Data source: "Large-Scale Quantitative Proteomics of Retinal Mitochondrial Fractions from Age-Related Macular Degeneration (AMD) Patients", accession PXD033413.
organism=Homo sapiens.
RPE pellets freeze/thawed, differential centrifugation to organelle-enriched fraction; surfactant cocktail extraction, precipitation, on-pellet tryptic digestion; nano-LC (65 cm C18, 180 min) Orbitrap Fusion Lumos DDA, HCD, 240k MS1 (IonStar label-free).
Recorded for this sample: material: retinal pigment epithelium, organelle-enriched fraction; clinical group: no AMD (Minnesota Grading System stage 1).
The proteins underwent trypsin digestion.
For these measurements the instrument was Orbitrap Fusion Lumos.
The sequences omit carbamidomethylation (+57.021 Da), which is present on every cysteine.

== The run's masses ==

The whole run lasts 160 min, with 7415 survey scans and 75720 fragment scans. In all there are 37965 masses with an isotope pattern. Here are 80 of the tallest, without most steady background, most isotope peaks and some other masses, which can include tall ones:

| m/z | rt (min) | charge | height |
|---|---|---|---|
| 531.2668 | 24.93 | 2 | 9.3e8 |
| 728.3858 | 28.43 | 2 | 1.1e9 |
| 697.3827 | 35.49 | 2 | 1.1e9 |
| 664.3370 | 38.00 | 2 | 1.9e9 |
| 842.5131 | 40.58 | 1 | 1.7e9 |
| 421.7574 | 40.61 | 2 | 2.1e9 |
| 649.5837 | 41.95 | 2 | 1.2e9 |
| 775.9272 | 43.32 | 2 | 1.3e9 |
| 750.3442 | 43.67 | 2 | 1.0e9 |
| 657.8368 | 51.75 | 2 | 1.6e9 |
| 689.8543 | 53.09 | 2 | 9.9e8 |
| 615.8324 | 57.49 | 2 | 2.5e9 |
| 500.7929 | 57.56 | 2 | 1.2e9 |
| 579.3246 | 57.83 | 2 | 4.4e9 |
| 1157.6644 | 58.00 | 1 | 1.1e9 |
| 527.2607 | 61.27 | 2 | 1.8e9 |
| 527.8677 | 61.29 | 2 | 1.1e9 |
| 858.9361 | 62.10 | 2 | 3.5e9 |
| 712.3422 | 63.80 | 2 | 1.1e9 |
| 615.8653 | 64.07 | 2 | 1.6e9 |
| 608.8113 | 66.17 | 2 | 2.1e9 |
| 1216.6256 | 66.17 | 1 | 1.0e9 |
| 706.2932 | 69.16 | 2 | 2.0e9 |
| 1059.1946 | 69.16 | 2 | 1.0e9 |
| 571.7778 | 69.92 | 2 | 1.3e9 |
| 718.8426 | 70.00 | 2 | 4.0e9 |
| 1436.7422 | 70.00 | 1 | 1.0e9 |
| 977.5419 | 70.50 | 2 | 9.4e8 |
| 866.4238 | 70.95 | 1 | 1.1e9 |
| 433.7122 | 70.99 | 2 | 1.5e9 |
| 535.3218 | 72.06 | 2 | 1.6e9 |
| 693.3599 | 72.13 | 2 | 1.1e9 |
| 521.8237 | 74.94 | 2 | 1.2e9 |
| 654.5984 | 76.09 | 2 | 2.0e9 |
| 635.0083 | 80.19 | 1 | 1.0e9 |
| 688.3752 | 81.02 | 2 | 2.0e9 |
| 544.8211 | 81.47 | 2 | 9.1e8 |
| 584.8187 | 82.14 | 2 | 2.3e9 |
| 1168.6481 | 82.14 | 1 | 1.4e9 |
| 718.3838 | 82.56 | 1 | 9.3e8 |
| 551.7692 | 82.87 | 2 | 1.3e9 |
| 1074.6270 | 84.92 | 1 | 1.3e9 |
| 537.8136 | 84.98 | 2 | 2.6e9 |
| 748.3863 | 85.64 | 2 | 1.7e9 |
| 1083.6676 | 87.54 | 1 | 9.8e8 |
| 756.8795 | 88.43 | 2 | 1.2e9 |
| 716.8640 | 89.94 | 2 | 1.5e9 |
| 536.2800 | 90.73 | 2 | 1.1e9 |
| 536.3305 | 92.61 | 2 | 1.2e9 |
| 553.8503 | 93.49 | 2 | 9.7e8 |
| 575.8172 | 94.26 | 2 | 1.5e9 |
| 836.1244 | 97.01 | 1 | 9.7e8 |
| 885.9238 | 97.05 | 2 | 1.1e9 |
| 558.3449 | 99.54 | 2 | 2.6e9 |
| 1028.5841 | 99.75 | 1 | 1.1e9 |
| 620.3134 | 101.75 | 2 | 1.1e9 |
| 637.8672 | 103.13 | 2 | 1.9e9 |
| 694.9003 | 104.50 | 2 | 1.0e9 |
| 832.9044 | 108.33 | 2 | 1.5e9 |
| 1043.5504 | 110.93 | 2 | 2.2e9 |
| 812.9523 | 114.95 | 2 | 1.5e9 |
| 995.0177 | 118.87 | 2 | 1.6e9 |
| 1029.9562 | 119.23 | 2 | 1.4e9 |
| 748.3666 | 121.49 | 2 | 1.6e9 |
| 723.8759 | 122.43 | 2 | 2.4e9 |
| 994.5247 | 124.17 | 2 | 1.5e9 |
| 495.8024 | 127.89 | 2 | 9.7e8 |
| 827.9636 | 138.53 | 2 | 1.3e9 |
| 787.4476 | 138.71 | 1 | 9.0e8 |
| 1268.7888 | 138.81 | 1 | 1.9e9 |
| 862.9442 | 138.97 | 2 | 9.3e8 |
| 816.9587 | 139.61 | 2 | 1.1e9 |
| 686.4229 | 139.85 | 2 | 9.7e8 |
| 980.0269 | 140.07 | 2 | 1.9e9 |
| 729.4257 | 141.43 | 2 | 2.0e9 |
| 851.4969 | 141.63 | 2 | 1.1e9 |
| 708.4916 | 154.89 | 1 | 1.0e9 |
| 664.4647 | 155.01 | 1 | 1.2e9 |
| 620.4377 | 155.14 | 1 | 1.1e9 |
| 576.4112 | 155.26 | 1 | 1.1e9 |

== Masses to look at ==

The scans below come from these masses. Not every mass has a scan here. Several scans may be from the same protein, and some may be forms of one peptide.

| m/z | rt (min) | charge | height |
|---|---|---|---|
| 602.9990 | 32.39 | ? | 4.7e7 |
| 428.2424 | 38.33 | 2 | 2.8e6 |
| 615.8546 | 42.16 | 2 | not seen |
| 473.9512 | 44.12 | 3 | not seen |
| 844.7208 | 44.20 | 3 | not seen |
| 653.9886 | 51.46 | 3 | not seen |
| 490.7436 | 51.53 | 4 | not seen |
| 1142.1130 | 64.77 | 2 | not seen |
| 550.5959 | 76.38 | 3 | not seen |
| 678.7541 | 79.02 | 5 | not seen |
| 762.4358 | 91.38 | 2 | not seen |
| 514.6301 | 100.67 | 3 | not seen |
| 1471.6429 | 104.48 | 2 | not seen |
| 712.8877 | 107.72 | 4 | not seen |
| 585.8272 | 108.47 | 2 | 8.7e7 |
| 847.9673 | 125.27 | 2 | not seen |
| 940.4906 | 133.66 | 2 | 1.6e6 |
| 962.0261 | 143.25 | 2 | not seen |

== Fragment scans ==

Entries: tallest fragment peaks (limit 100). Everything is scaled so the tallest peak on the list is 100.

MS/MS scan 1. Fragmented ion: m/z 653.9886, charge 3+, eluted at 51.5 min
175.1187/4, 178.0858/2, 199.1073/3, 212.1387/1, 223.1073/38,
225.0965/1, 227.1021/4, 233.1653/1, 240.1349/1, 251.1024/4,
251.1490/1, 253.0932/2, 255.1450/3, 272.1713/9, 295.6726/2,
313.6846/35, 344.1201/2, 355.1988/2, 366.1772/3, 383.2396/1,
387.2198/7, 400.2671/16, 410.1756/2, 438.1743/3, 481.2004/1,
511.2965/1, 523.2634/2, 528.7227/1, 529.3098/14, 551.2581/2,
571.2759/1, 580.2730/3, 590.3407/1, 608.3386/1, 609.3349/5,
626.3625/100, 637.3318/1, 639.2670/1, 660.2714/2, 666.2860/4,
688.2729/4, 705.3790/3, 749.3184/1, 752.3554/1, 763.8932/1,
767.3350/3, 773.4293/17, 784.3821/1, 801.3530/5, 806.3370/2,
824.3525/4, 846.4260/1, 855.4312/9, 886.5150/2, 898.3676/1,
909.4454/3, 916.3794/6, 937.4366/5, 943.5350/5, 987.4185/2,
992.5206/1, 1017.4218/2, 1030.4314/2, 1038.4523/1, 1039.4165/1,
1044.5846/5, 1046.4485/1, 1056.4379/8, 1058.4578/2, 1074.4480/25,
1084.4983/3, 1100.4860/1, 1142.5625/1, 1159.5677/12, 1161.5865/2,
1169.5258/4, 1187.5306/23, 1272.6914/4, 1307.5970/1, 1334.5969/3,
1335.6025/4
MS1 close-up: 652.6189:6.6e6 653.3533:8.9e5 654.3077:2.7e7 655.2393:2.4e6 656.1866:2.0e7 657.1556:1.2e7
Peak identities: y1 = 175.1187; y2 = 272.1713; y3 = 400.2671; y4 = 529.3098; y5 = 626.3625; y5(2+) = 313.6846; y6 = 773.4293; y6(2+) = 387.2198; y7 = 886.5150; y8 = 943.5350; y9 = 1044.5846; y11 = 1272.6914; y12(2+) = 705.3790; y15(2+) = 855.4312; b2 = 251.1024; b6 = 688.2729; b7 = 801.3530; b8 = 916.3794; b9 = 1017.4218; b10 = 1074.4480; b11 = 1187.5306; b12 = 1334.5969; y2-NH3 = 255.1450; y3-NH3 = 383.2396; y4-H2O = 511.2965; y5-NH3 = 609.3349; y15-H2O(2+) = 846.4260; b8-H2O = 898.3676; b10-H2O = 1056.4379; b10-H2O(2+) = 528.7227; b11-H2O = 1169.5258; a2 = 223.1073; a6 = 660.2714; a10 = 1046.4485; int. PE-CO = 199.1073; int. DH-CO = 225.0965; int. PE = 227.1021; int. HL = 251.1490; int. DH = 253.0932; int. PEK = 355.1988; int. DHL = 366.1772; int. GQDH = 438.1743; int. DHLD = 481.2004; b12 13C = 1335.6025
Possible identities:
* SYGQDHLDTGLFPEKPR (prob. 99%)
Source protein: Sodium-dependent multivitamin transporter (SLC5A6, Q9Y289)

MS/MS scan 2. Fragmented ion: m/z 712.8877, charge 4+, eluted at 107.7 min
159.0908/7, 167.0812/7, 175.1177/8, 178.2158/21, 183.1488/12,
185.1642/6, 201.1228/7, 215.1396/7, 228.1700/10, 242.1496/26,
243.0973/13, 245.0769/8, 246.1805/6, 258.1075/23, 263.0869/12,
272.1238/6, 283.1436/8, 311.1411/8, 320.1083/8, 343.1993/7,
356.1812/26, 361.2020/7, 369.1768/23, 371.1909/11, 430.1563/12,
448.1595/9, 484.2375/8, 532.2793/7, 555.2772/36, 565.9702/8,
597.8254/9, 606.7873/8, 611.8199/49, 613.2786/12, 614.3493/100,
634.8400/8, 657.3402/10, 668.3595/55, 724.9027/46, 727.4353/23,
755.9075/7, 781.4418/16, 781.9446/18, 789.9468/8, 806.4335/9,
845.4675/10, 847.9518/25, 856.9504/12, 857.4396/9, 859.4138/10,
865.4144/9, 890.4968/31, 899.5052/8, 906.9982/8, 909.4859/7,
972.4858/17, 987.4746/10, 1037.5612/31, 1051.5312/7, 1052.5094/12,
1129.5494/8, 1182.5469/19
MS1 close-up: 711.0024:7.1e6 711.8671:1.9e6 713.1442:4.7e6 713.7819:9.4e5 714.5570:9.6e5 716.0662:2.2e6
Peak identities: y2 = 246.1805; y3 = 361.2020; y6 = 614.3493; y7 = 727.4353; y8 = 890.4968; y9 = 1037.5612; b2 = 228.1700; b12(2+) = 634.8400; b14(2+) = 755.9075; b15(2+) = 806.4335; b16(2+) = 856.9504; y3-H2O = 343.1993; b16-H2O(2+) = 847.9518; int. PSS = 272.1238; int. PGVD = 369.1768; int. VPSS = 371.1909
Possible identities:
* KVPSSLQTKPSDLETTVFYIPGVDVK (prob. 90%)
Source protein: Bridge-like lipid transfer protein family member 1 (BLTP1, Q2LD37)

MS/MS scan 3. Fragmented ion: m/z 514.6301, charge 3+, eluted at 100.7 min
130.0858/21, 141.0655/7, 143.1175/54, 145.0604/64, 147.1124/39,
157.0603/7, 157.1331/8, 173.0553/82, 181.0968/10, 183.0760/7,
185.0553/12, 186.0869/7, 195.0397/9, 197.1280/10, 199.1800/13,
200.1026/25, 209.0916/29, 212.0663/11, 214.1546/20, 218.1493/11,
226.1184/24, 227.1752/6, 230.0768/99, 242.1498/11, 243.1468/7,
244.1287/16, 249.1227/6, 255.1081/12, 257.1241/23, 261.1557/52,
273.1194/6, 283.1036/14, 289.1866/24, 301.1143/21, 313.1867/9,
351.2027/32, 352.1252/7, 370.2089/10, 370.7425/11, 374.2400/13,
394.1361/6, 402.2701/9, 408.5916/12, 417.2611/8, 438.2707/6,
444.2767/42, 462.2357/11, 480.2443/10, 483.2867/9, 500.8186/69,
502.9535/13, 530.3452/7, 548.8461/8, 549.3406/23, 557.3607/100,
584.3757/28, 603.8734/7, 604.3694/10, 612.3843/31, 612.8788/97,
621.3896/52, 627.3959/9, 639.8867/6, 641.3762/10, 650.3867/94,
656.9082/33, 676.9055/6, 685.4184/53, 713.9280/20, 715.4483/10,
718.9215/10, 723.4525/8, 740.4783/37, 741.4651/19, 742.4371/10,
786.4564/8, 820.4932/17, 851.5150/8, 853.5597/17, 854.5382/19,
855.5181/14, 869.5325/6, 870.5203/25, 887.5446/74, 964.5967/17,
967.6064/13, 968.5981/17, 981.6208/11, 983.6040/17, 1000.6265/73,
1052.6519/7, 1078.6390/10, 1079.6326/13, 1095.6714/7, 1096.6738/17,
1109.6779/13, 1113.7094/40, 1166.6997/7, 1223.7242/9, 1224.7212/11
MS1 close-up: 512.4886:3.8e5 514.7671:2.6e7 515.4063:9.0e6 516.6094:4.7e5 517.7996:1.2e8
Peak identities: y1 = 147.1124; y2 = 261.1557; y3 = 374.2400; y5 = 584.3757; y6 = 740.4783; y6(2+) = 370.7425; y7 = 887.5446; y7(2+) = 444.2767; y8 = 1000.6265; y8(2+) = 500.8186; y9 = 1113.7094; y9(2+) = 557.3607; y10(2+) = 621.3896; y11(2+) = 656.9082; y12(2+) = 685.4184; y13(2+) = 713.9280; b2 = 173.0553; b3 = 230.0768; b4 = 301.1143; y1-NH3 = 130.0858; y2-H2O = 243.1468; y2-NH3 = 244.1287; y6-NH3 = 723.4525; y7-NH3 = 870.5203; y8-NH3 = 983.6040; y9-NH3(2+) = 548.8461; y10-NH3(2+) = 612.8788; y12-NH3(2+) = 676.9055; b3-H2O = 212.0663; b4-H2O = 283.1036; a2 = 145.0604; a4 = 273.1194; int. GGA = 186.0869; int. LL-CO = 199.1800; int. AQ = 200.1026; int. QL-CO = 214.1546; int. LL = 227.1752; int. QL = 242.1498; int. GAQ = 257.1241; int. AQL = 313.1867; int. GAQL = 370.2089; int. LFR = 417.2611; int. PLLN = 438.2707; int. LLFR = 530.3452
Possible identities:
* DGGAQLLFRPLLNK (prob. 99%)
Source protein: Anoctamin-10 (ANO10, Q9NW15)

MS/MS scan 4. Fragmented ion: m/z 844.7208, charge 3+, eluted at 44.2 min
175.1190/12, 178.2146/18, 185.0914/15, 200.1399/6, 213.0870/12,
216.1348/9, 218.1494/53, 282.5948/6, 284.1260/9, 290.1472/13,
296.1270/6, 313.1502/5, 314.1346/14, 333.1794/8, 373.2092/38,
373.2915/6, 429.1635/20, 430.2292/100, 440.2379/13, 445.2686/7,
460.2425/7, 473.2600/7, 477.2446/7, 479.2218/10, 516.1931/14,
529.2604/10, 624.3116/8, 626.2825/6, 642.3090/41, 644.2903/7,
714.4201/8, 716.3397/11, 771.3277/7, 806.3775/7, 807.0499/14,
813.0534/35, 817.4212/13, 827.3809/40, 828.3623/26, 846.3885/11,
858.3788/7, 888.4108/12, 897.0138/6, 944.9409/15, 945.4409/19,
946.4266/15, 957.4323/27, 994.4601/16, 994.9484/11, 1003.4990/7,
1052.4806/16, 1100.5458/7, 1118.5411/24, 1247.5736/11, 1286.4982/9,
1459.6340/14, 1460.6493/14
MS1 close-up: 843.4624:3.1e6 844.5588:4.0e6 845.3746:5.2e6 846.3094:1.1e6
Peak identities: y2 = 218.1494; y3 = 333.1794; y4 = 430.2292; y6 = 642.3090; y10 = 1118.5411; y16(2+) = 944.9409; y21(3+) = 806.3775; b2 = 213.0870; b3 = 314.1346; b4 = 429.1635; b5 = 516.1931; b6 = 644.2903; b17(2+) = 994.4601; y2-H2O = 200.1399; y6-NH3(2+) = 313.1502; y10-H2O = 1100.5458; b3-H2O = 296.1270; b6-H2O = 626.2825; a2 = 185.0914; int. SK = 216.1348; int. PDA = 284.1260; int. PEHI = 477.2446; int. PTDSK = 529.2604; int. PEDWDK = 771.3277; y16(2+) 13C = 945.4409
Possible identities:
* DPTDSKPEDWDKPEHIPDPDAK (prob. 99%)
Source protein: Calreticulin (CALR, P27797)

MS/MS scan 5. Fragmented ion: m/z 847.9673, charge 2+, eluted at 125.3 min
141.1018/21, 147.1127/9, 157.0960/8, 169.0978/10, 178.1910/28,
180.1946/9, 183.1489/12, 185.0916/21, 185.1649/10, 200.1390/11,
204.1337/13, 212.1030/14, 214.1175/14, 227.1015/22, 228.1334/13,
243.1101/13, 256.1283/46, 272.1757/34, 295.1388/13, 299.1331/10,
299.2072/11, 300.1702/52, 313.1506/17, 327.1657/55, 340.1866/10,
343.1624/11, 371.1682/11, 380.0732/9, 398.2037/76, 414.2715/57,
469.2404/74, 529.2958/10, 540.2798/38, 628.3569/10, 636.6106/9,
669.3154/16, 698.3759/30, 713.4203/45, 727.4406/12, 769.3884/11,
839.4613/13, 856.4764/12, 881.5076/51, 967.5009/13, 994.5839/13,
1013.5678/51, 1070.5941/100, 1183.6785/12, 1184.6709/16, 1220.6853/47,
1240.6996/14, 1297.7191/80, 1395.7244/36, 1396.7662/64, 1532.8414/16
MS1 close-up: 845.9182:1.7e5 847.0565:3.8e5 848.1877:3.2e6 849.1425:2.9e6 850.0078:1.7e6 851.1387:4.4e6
Peak identities: y1 = 147.1127; y2 = 204.1337; y4 = 414.2715; y5 = 529.2958; y6 = 628.3569; y7 = 727.4406; y8 = 856.4764; y13(2+) = 698.3759; b8 = 839.4613; y3-H2O = 299.2072; y9-NH3 = 967.5009; b2-H2O = 169.0978
Possible identities:
* VSLPNSLQEVVDPLGK (prob. 99%)
Source protein: DENN domain-containing protein 4C (DENND4C, Q5VZ89)

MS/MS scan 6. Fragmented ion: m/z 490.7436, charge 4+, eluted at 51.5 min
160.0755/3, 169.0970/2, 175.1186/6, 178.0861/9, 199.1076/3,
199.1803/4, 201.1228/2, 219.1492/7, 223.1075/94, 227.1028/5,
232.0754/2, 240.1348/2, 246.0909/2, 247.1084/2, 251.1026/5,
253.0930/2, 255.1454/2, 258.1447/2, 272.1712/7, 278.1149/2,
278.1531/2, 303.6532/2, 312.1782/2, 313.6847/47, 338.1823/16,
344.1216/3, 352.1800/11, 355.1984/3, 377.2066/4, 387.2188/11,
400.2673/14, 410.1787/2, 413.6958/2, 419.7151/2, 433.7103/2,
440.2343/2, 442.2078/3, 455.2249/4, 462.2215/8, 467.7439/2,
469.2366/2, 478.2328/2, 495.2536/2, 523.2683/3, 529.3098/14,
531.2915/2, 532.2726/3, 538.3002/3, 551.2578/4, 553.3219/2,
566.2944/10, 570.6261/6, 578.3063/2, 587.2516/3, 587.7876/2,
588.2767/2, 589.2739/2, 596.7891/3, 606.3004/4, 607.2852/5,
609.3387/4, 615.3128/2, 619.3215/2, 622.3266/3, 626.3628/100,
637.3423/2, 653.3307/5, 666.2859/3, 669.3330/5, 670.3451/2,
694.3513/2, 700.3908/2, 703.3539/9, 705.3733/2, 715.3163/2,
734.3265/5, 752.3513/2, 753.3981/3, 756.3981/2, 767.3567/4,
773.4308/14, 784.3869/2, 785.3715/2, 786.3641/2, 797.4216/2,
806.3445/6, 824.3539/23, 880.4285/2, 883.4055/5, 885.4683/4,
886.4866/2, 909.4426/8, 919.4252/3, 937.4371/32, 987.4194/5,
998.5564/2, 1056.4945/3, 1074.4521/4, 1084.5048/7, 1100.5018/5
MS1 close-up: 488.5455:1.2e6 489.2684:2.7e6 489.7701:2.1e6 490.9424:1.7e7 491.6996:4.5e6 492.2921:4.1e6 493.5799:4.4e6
Same neutral mass as scan 1, in a different charge state and at about the same time. The peaks in common include scan 1's y1, y2, y3, y4, y5, y5(2+), y6 and y6(2+).
Peak identities: y1 = 175.1186; y2 = 272.1712; y3 = 400.2673; y4 = 529.3098; y5 = 626.3628; y5(2+) = 313.6847; y6 = 773.4308; y6(2+) = 387.2188; y15(3+) = 570.6261; b2 = 251.1026; b10 = 1074.4521; y2-NH3 = 255.1454; y5-NH3 = 609.3387; y6-NH3 = 756.3981; a2 = 223.1075; int. PE-CO = 199.1076; int. PE = 227.1028; int. EK-H2O = 240.1348; int. DH = 253.0930; int. EK = 258.1447; int. PEK = 355.1984
Possible identities:
* SYGQDHLDTGLFPEKPR (prob. 99%)
Source protein: Sodium-dependent multivitamin transporter (SLC5A6, Q9Y289)
Further peaks fit a co-eluting peptide: ACNQLGQFLQHR (3+), giving b2 = 232.0754; y2 = 312.1782; y3 = 440.2343; y4 = 553.3219; y5 = 700.3908; y7 = 885.4683; y8 = 998.5564

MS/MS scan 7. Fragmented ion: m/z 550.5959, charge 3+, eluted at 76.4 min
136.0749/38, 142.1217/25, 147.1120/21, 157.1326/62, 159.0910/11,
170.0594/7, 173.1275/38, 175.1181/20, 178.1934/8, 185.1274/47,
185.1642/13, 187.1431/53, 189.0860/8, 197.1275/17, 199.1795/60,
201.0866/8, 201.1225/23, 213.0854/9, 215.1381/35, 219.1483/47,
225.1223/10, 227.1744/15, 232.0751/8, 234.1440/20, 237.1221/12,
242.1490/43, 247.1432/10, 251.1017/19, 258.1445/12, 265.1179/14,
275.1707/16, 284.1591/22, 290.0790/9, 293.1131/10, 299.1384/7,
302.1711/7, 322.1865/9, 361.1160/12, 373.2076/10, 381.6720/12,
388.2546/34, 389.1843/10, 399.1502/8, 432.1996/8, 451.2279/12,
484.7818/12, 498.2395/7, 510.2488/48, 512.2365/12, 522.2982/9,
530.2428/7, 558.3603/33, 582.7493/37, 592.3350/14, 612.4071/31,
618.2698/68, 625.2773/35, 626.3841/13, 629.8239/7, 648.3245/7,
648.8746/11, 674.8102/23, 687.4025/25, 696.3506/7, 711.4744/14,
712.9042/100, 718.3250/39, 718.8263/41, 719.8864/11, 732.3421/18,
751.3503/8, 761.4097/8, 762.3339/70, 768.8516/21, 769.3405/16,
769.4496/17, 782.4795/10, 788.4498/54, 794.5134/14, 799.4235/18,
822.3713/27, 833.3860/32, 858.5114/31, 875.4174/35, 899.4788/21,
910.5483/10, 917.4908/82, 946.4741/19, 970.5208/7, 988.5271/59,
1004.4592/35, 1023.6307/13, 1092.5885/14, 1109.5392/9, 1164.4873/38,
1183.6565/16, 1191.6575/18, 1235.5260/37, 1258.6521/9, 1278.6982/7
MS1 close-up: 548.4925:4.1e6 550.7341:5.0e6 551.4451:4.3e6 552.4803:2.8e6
Peak identities: y1 = 175.1181; y2 = 322.1865; y4 = 510.2488; y5 = 625.2773; y6 = 762.3339; y6(2+) = 381.6720; y7 = 875.4174; y8 = 1004.4592; y9 = 1164.4873; y9(2+) = 582.7493; y10 = 1235.5260; y10(2+) = 618.2698; y11(2+) = 674.8102; y12(2+) = 718.3250; y13(2+) = 768.8516; b2 = 215.1381; b3 = 302.1711; b2-H2O = 197.1275; b3-H2O = 284.1591; a2 = 187.1431; int. ACE = 361.1160; int. TSLA = 373.2076; y12(2+) 13C = 718.8263
Possible identities:
* ITSLACEIHDGMFR (prob. 99%)
Source protein: Membrane-bound glycerophospholipid O-acyltransferase 2 (MBOAT2, Q6ZWT7)

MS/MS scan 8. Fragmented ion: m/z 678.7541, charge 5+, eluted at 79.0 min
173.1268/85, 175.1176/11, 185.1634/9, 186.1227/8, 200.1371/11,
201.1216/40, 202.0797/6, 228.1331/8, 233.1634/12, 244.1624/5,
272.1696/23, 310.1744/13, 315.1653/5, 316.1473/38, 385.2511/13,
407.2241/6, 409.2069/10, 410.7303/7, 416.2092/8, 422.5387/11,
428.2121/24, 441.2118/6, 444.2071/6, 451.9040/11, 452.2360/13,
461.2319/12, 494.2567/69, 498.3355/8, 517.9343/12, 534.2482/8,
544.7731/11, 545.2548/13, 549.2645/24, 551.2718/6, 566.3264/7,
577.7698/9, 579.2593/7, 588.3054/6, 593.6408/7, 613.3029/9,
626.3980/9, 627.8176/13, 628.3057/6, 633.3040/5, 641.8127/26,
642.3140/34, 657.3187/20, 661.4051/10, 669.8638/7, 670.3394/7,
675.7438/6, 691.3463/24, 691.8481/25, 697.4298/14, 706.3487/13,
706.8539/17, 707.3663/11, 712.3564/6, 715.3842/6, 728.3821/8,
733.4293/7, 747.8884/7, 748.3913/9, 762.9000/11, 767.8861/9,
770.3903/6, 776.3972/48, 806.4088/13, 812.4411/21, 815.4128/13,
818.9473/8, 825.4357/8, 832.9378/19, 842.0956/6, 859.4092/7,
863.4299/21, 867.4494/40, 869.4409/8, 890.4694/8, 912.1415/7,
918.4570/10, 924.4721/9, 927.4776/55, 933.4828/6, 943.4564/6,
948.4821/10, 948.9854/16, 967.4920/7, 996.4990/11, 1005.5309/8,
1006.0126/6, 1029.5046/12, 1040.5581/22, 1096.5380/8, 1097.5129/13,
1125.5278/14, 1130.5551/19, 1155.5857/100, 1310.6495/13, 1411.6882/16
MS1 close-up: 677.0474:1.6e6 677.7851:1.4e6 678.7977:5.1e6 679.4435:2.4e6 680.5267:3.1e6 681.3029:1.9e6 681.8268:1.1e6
Peak identities: y2 = 310.1744; y4 = 494.2567; y5 = 657.3187; y6 = 770.3903; y7 = 867.4494; y8 = 996.4990; y9 = 1125.5278; y11 = 1310.6495; y12 = 1411.6882; y12(2+) = 706.3487; y13(2+) = 762.9000; y14(2+) = 806.4088; y15(2+) = 863.4299; y17(2+) = 948.4821; y18(3+) = 670.3394; b4 = 534.2482; b9(2+) = 544.7731; b10(2+) = 613.3029; b10(3+) = 409.2069; b11(2+) = 641.8127; b11(3+) = 428.2121; b12(2+) = 691.3463; b12(3+) = 461.2319; b13(2+) = 747.8884; b14(2+) = 776.3972; b14(3+) = 517.9343; b15(2+) = 832.9378; b16(3+) = 593.6408; b17(2+) = 933.4828; b19(2+) = 1040.5581; b11-NH3(2+) = 633.3040; b14-NH3(2+) = 767.8861; b17-H2O(2+) = 924.4721; int. INS = 315.1653; int. NSIT = 416.2092; int. GKEE = 444.2071; b11(2+) 13C = 642.3140; b12(2+) 13C = 691.8481; y12(2+) 13C = 706.8539; b13(2+) 13C = 748.3913; y17(2+) 13C = 948.9854
Possible identities:
* KFEEPRPGFHGVLGINSITGKEEPLYPSYK (prob. 99%)
Source protein: Anoctamin-10 (ANO10, Q9NW15)

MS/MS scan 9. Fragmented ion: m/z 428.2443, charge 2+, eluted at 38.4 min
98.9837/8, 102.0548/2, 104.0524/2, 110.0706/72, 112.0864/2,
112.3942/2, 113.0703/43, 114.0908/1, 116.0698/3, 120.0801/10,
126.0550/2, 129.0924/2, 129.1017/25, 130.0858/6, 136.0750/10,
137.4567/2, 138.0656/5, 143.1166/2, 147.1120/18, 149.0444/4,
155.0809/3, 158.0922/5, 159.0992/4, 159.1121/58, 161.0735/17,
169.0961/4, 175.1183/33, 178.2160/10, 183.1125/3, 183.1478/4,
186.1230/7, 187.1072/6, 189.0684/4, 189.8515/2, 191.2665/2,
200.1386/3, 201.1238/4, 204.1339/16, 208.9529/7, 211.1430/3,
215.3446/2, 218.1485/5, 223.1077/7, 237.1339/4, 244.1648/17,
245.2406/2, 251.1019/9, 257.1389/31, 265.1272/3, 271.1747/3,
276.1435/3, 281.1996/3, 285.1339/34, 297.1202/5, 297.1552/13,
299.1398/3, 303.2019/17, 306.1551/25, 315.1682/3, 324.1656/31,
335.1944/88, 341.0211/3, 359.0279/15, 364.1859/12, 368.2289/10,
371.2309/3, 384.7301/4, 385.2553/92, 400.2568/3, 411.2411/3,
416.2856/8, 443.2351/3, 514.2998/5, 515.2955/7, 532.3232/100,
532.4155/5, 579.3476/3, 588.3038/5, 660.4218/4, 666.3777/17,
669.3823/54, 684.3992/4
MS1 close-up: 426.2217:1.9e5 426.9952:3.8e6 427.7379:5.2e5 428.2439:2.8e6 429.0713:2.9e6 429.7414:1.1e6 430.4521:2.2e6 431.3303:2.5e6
Peak identities: y1 = 175.1183; y3 = 385.2553; y4 = 532.3232; y5 = 669.3823; y5(2+) = 335.1944; y6(2+) = 384.7301; b2 = 187.1072; b3 = 324.1656; y1-NH3 = 158.0922; y2-NH3 = 271.1747; y3-NH3 = 368.2289; y4-NH3 = 515.2955; b2-H2O = 169.0961; b3-H2O = 306.1551; a2 = 159.1121; int. PL-CO = 183.1478; int. PL = 211.1430; int. VH = 237.1339; int. HF-CO = 257.1389; int. HF = 285.1339; imm H = 110.0706; imm R-NH3 = 112.0864; imm F = 120.0801
Possible identities:
* SVHFPLR (prob. 99%)
Source protein: Bridge-like lipid transfer protein family member 1 (BLTP1, Q2LD37)

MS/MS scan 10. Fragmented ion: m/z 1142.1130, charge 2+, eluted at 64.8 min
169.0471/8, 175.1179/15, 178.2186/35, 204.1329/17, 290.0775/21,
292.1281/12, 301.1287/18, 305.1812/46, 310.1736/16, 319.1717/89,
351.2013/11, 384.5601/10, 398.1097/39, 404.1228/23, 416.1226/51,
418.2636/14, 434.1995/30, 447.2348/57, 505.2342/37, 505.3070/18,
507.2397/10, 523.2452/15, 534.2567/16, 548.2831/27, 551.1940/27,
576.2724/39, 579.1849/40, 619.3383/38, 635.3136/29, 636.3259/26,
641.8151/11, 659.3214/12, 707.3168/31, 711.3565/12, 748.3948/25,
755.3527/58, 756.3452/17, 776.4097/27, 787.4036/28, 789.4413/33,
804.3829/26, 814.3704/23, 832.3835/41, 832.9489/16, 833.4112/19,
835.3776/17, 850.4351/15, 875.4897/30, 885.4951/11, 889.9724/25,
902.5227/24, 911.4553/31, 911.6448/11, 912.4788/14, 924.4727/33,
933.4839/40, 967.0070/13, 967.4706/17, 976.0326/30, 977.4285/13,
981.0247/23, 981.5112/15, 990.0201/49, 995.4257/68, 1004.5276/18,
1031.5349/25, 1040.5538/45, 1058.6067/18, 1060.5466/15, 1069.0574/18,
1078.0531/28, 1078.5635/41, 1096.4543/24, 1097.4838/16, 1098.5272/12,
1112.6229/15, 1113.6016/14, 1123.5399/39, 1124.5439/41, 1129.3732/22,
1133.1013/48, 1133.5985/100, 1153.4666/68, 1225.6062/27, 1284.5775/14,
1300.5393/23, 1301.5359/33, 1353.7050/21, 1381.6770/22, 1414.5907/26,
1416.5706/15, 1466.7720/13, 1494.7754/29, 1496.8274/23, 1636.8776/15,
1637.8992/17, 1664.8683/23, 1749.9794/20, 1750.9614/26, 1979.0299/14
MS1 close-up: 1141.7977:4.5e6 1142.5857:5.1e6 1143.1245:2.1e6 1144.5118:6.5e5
Relative to scan 8, this peptide measures about 1106.52 Da lighter. Shared peaks include scan 8's b4, b11(2+), b14(2+), b15(2+), b17(2+) and b19(2+). Shifted by that mass: that scan's y11 to 204.1329 (y2 here).
Peak identities: y2 = 204.1329; y3 = 305.1812; y4 = 418.2636; y6 = 619.3383; y8 = 789.4413; y9 = 902.5227; y11 = 1058.6067; y15 = 1496.8274; y17 = 1749.9794; y17(2+) = 875.4897; y19(2+) = 1004.5276; y20(2+) = 1078.0531; b4 = 534.2567; b6 = 787.4036; b10 = 1225.6062; b11(2+) = 641.8151; b12 = 1381.6770; b13 = 1494.7754; b14(2+) = 776.4097; b15 = 1664.8683; b15(2+) = 832.9489; b16(2+) = 889.9724; b17(2+) = 933.4839; b18 = 1979.0299; b18(2+) = 990.0201; b19(2+) = 1040.5538; b20(2+) = 1069.0574; y9-NH3 = 885.4951; b17-H2O(2+) = 924.4727; b18-H2O(2+) = 981.0247; b18-NH3(2+) = 981.5112; b19-H2O(2+) = 1031.5349; b20-NH3(2+) = 1060.5466; a12 = 1353.7050; a15 = 1636.8776; p-H2O(2+) = 1133.1013; p-NH3(2+) = 1133.5985; y20(2+) 13C = 1078.5635
Possible identities:
* KFEEPRPGFHGVLGINSITGK (prob. 99%)
Source protein: Anoctamin-10 (ANO10, Q9NW15)

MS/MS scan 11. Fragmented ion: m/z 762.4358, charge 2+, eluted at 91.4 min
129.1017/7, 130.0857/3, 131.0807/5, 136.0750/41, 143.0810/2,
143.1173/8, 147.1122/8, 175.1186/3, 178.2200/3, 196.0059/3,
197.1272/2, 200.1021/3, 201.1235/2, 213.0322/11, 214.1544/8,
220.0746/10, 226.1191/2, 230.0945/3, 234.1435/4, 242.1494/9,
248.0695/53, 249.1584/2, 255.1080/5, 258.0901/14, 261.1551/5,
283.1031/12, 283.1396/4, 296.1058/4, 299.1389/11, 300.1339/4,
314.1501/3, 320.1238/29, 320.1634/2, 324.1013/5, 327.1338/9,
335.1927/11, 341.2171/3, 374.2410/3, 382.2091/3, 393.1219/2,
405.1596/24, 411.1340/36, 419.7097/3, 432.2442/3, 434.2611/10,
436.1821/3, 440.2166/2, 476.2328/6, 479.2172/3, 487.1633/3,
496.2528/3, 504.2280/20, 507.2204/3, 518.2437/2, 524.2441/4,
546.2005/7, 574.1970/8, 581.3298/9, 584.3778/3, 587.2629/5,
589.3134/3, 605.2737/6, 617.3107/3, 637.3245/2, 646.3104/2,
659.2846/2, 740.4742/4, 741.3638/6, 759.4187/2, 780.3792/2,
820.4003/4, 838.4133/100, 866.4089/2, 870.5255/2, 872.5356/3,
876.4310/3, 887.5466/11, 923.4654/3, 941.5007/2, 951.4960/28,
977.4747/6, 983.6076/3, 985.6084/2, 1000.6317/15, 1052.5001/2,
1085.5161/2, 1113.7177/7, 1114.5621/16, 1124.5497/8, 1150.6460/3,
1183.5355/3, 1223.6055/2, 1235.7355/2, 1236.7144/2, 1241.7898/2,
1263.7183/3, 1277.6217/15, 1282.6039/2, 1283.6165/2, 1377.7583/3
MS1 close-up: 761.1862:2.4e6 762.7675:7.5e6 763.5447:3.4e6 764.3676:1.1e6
Peak identities: y1 = 147.1122; y2 = 261.1551; y3 = 374.2410; y5 = 584.3778; y6 = 740.4742; y7 = 887.5466; y8 = 1000.6317; y9 = 1113.7177; y10 = 1241.7898; b4 = 283.1031; b6 = 524.2441; b7 = 637.3245; b11 = 1150.6460; b12 = 1263.7183; b13 = 1377.7583; y1-H2O = 129.1017; y1-NH3 = 130.0857; y7-NH3 = 870.5255; y8-NH3 = 983.6076; b6-NH3 = 507.2204; b9-NH3 = 923.4654; a4 = 255.1080; a6 = 496.2528
Possible identities:
* D[Dehydrated]GGAQLLFRPLLNK (prob. 35%)
Source protein: Anoctamin-10 (ANO10, Q9NW15), if the peptide is right

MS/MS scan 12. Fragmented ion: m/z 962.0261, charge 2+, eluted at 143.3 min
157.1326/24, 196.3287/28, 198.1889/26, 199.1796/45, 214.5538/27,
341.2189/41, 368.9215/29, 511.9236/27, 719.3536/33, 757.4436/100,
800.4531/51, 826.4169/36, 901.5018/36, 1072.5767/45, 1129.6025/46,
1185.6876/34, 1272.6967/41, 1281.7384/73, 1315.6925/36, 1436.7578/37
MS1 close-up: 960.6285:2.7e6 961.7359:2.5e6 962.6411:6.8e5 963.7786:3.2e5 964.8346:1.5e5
Peak identities: y7 = 757.4436; y10 = 1072.5767; y11 = 1185.6876; y12 = 1272.6967; b3 = 341.2189; a2 = 199.1796
Possible identities:
* LLNFYSLISDPTGILEK (prob. 90%)
Source protein: Bridge-like lipid transfer protein family member 1 (BLTP1, Q2LD37)

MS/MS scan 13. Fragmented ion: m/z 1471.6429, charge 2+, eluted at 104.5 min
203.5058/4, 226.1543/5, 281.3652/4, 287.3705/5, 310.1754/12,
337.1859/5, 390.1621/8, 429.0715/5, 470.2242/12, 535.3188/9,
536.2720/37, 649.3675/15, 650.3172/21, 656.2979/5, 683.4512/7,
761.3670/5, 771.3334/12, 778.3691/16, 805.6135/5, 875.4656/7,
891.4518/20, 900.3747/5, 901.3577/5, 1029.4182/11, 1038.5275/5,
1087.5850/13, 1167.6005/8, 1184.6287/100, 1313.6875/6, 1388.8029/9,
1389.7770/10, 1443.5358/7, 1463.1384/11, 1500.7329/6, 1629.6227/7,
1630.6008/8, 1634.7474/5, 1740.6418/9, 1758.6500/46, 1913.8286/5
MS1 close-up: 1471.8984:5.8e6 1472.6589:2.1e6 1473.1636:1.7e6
Peak identities: y2 = 310.1754; y4 = 536.2720; y5 = 650.3172; y6 = 778.3691; y7 = 891.4518; y9 = 1087.5850; y10 = 1184.6287; y11 = 1313.6875; b2 = 226.1543; b4 = 470.2242; b5 = 656.2979; b6 = 771.3334; b7 = 900.3747; b8 = 1029.4182; b12 = 1443.5358; b13 = 1629.6227; b14 = 1758.6500; y10-NH3 = 1167.6005; b3-H2O = 337.1859; b14-H2O = 1740.6418; p-NH3(2+) = 1463.1384; int. PPVIQN = 649.3675
Possible identities:
* KPEDWDEEMD[Dehydrated]GEWEPPVIQNPEYK (prob. 70%)
* KPEDWDEEMDGE[Dehydrated]WEPPVIQNPEYK (prob. 10%)
Too few site-determining ions to place the modification firmly.
Source protein: Calreticulin (CALR, P27797)

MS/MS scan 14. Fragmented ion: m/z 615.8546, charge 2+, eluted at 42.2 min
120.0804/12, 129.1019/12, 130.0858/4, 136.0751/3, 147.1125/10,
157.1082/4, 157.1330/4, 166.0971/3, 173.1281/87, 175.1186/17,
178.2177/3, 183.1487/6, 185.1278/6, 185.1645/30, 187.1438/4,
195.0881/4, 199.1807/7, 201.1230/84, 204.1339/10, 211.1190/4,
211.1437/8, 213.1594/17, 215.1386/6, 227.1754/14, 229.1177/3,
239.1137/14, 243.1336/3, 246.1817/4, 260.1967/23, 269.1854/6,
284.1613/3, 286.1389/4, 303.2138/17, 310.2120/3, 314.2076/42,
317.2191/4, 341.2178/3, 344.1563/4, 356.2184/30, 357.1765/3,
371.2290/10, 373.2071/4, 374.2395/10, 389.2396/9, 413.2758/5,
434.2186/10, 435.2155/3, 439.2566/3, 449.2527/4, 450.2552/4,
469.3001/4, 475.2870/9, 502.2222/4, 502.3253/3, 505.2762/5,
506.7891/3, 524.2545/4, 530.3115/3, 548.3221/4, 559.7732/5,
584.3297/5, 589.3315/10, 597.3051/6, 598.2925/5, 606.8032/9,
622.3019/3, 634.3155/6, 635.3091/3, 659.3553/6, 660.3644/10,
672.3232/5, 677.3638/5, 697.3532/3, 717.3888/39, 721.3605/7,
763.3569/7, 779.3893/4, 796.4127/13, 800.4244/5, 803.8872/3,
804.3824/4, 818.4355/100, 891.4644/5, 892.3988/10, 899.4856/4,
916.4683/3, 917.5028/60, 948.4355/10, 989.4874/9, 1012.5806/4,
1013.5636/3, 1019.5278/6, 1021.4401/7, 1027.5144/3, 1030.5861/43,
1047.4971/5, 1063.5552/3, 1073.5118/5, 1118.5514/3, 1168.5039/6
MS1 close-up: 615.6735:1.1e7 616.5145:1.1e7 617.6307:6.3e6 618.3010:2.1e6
Peak identities: y1 = 147.1125; y2 = 204.1339; y3 = 317.2191; y4 = 374.2395; y5 = 475.2870; y6 = 589.3315; y7 = 660.3644; y8 = 717.3888; y9 = 818.4355; y10 = 917.5028; y11 = 1030.5861; b2 = 201.1230; b3 = 314.2076; b4 = 413.2758; y1-H2O = 129.1019; y1-NH3 = 130.0858; y9-H2O = 800.4244; y10-H2O = 899.4856; y10-H2O(2+) = 450.2552; y11-H2O = 1012.5806; y11-NH3 = 1013.5636; y11-H2O(2+) = 506.7891; a2 = 173.1281; int. VI-CO = 185.1645; int. VI = 213.1594; int. TGAN = 344.1563; int. IVTG = 371.2290
Possible identities:
* TVIVTGANTGIGK (prob. 99%)
Source protein: Retinol dehydrogenase 13 (RDH13, Q8NBN7)

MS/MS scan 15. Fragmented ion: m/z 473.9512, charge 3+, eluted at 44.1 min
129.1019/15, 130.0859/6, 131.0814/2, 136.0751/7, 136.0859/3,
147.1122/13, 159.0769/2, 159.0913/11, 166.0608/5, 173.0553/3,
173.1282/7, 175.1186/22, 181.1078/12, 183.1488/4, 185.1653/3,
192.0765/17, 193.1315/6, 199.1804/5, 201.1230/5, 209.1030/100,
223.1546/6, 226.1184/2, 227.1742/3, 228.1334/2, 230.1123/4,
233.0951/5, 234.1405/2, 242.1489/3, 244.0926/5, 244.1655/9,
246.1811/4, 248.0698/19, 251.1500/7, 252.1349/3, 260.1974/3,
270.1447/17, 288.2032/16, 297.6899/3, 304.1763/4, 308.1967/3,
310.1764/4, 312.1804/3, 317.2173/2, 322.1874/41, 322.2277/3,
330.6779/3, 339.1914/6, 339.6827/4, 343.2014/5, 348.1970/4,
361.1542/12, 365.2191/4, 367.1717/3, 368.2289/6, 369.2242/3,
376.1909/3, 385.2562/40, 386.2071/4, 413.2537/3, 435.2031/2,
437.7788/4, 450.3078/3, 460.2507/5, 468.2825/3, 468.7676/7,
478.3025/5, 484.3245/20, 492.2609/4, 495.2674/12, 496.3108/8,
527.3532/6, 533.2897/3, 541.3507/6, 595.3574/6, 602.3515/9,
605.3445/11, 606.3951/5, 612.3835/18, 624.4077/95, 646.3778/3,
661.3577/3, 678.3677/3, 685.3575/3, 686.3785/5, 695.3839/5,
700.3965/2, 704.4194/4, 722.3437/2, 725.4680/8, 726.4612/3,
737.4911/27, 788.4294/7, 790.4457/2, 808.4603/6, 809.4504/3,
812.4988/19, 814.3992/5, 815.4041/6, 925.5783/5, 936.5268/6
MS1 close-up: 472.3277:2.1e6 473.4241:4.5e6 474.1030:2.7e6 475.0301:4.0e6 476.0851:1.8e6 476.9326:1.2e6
Peak identities: y1 = 175.1186; y2 = 288.2032; y3 = 385.2562; y3(2+) = 193.1315; y4 = 484.3245; y5 = 612.3835; y6 = 725.4680; y7 = 812.4988; y8 = 925.5783; y11(2+) = 646.3778; b4 = 495.2674; b6 = 695.3839; b6(2+) = 348.1970; b7 = 808.4603; b8 = 936.5268; b8(2+) = 468.7676; y3-NH3 = 368.2289; y5-NH3 = 595.3574; b6-H2O(2+) = 339.1914; b6-NH3(2+) = 339.6827; b8-NH3(2+) = 460.2507; p-NH3(3+) = 468.2825; int. TQH = 367.1717
Possible identities:
* KTQHLSLQVPLR (prob. 99%)
Source protein: Bridge-like lipid transfer protein family member 1 (BLTP1, Q2LD37)

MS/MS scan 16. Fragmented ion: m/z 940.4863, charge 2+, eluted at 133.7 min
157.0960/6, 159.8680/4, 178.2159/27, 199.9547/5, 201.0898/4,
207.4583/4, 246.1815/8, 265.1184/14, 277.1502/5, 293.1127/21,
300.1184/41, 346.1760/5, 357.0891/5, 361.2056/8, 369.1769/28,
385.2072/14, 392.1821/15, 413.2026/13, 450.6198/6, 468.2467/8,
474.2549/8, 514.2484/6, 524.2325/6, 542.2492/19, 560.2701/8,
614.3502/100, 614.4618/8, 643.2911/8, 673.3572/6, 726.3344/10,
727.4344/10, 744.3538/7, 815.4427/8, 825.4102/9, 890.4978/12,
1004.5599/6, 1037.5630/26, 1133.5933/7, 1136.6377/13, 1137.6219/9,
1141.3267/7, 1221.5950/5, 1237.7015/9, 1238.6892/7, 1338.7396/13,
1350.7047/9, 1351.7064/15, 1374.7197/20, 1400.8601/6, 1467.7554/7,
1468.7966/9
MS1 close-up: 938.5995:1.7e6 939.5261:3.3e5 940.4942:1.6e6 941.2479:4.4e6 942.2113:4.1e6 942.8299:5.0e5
Compared with scan 2, the neutral mass is about 968.56 Da lighter. The peaks in common include that scan's y2, y3, y6, y7, y8 and y9.
Peak identities: y2 = 246.1815; y3 = 361.2056; y6 = 614.3502; y7 = 727.4344; y8 = 890.4978; y9 = 1037.5630; y10 = 1136.6377; y11 = 1237.7015; y12 = 1338.7396; y13 = 1467.7554; b3 = 300.1184; b4 = 413.2026; b5 = 542.2492; b6 = 643.2911; b7 = 744.3538; b5-H2O = 524.2325; b7-H2O = 726.3344; b8-H2O = 825.4102; a2 = 157.0960; a4 = 385.2072; a5 = 514.2484; int. PGVD = 369.1769; int. PGVDV = 468.2467
Possible identities:
* PSDLETTVFYIPGVDVK (prob. 99%)
Source protein: Bridge-like lipid transfer protein family member 1 (BLTP1, Q2LD37)

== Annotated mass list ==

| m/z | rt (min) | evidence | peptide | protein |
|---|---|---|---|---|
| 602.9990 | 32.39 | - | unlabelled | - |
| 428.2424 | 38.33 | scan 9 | SVHFPLR | BLTP1 |
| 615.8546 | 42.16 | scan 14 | TVIVTGANTGIGK | RDH13 |
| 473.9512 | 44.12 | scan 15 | KTQHLSLQVPLR | BLTP1 |
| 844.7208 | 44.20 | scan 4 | DPTDSKPEDWDKPEHIPDPDAK | CALR |
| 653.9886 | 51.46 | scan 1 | SYGQDHLDTGLFPEKPR | SLC5A6 |
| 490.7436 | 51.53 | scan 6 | SYGQDHLDTGLFPEKPR | SLC5A6 |
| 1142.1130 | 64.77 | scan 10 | KFEEPRPGFHGVLGINSITGK | ANO10 |
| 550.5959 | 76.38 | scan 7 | ITSLACEIHDGMFR | MBOAT2 |
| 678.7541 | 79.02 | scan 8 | KFEEPRPGFHGVLGINSITGKEEPLYPSYK | ANO10 |
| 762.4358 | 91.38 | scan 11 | D[Dehydrated]GGAQLLFRPLLNK (only a guess) | ANO10, if the peptide is right |
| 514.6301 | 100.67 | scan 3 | DGGAQLLFRPLLNK | ANO10 |
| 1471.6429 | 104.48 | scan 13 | KPEDWDEEMD[Dehydrated]GEWEPPVIQNPEYK (site uncertain) | CALR |
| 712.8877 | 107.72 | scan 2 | KVPSSLQTKPSDLETTVFYIPGVDVK | BLTP1 |
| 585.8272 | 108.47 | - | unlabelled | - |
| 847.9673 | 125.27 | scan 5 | VSLPNSLQEVVDPLGK | DENND4C |
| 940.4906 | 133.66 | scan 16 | PSDLETTVFYIPGVDVK | BLTP1 |
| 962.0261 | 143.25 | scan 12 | LLNFYSLISDPTGILEK | BLTP1 |

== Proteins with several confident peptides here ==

- Scans 2, 9, 12, 15 and 16: 5 peptides of Bridge-like lipid transfer protein family member 1 (BLTP1, Q2LD37). These scans cover residues 1214-1225, 2078-2084, 2709-2725 and 3857-3882 of its 5005 residues.
- Scans 3, 8 and 10: 3 peptides of Anoctamin-10 (ANO10, Q9NW15). These scans cover residues 45-58 and 280-309 of its 660 residues. Scan 11 may belong here too.
- Scans 4 and 13: 2 peptides of Calreticulin (CALR, P27797). These scans cover residues 227-272 of its 417 residues.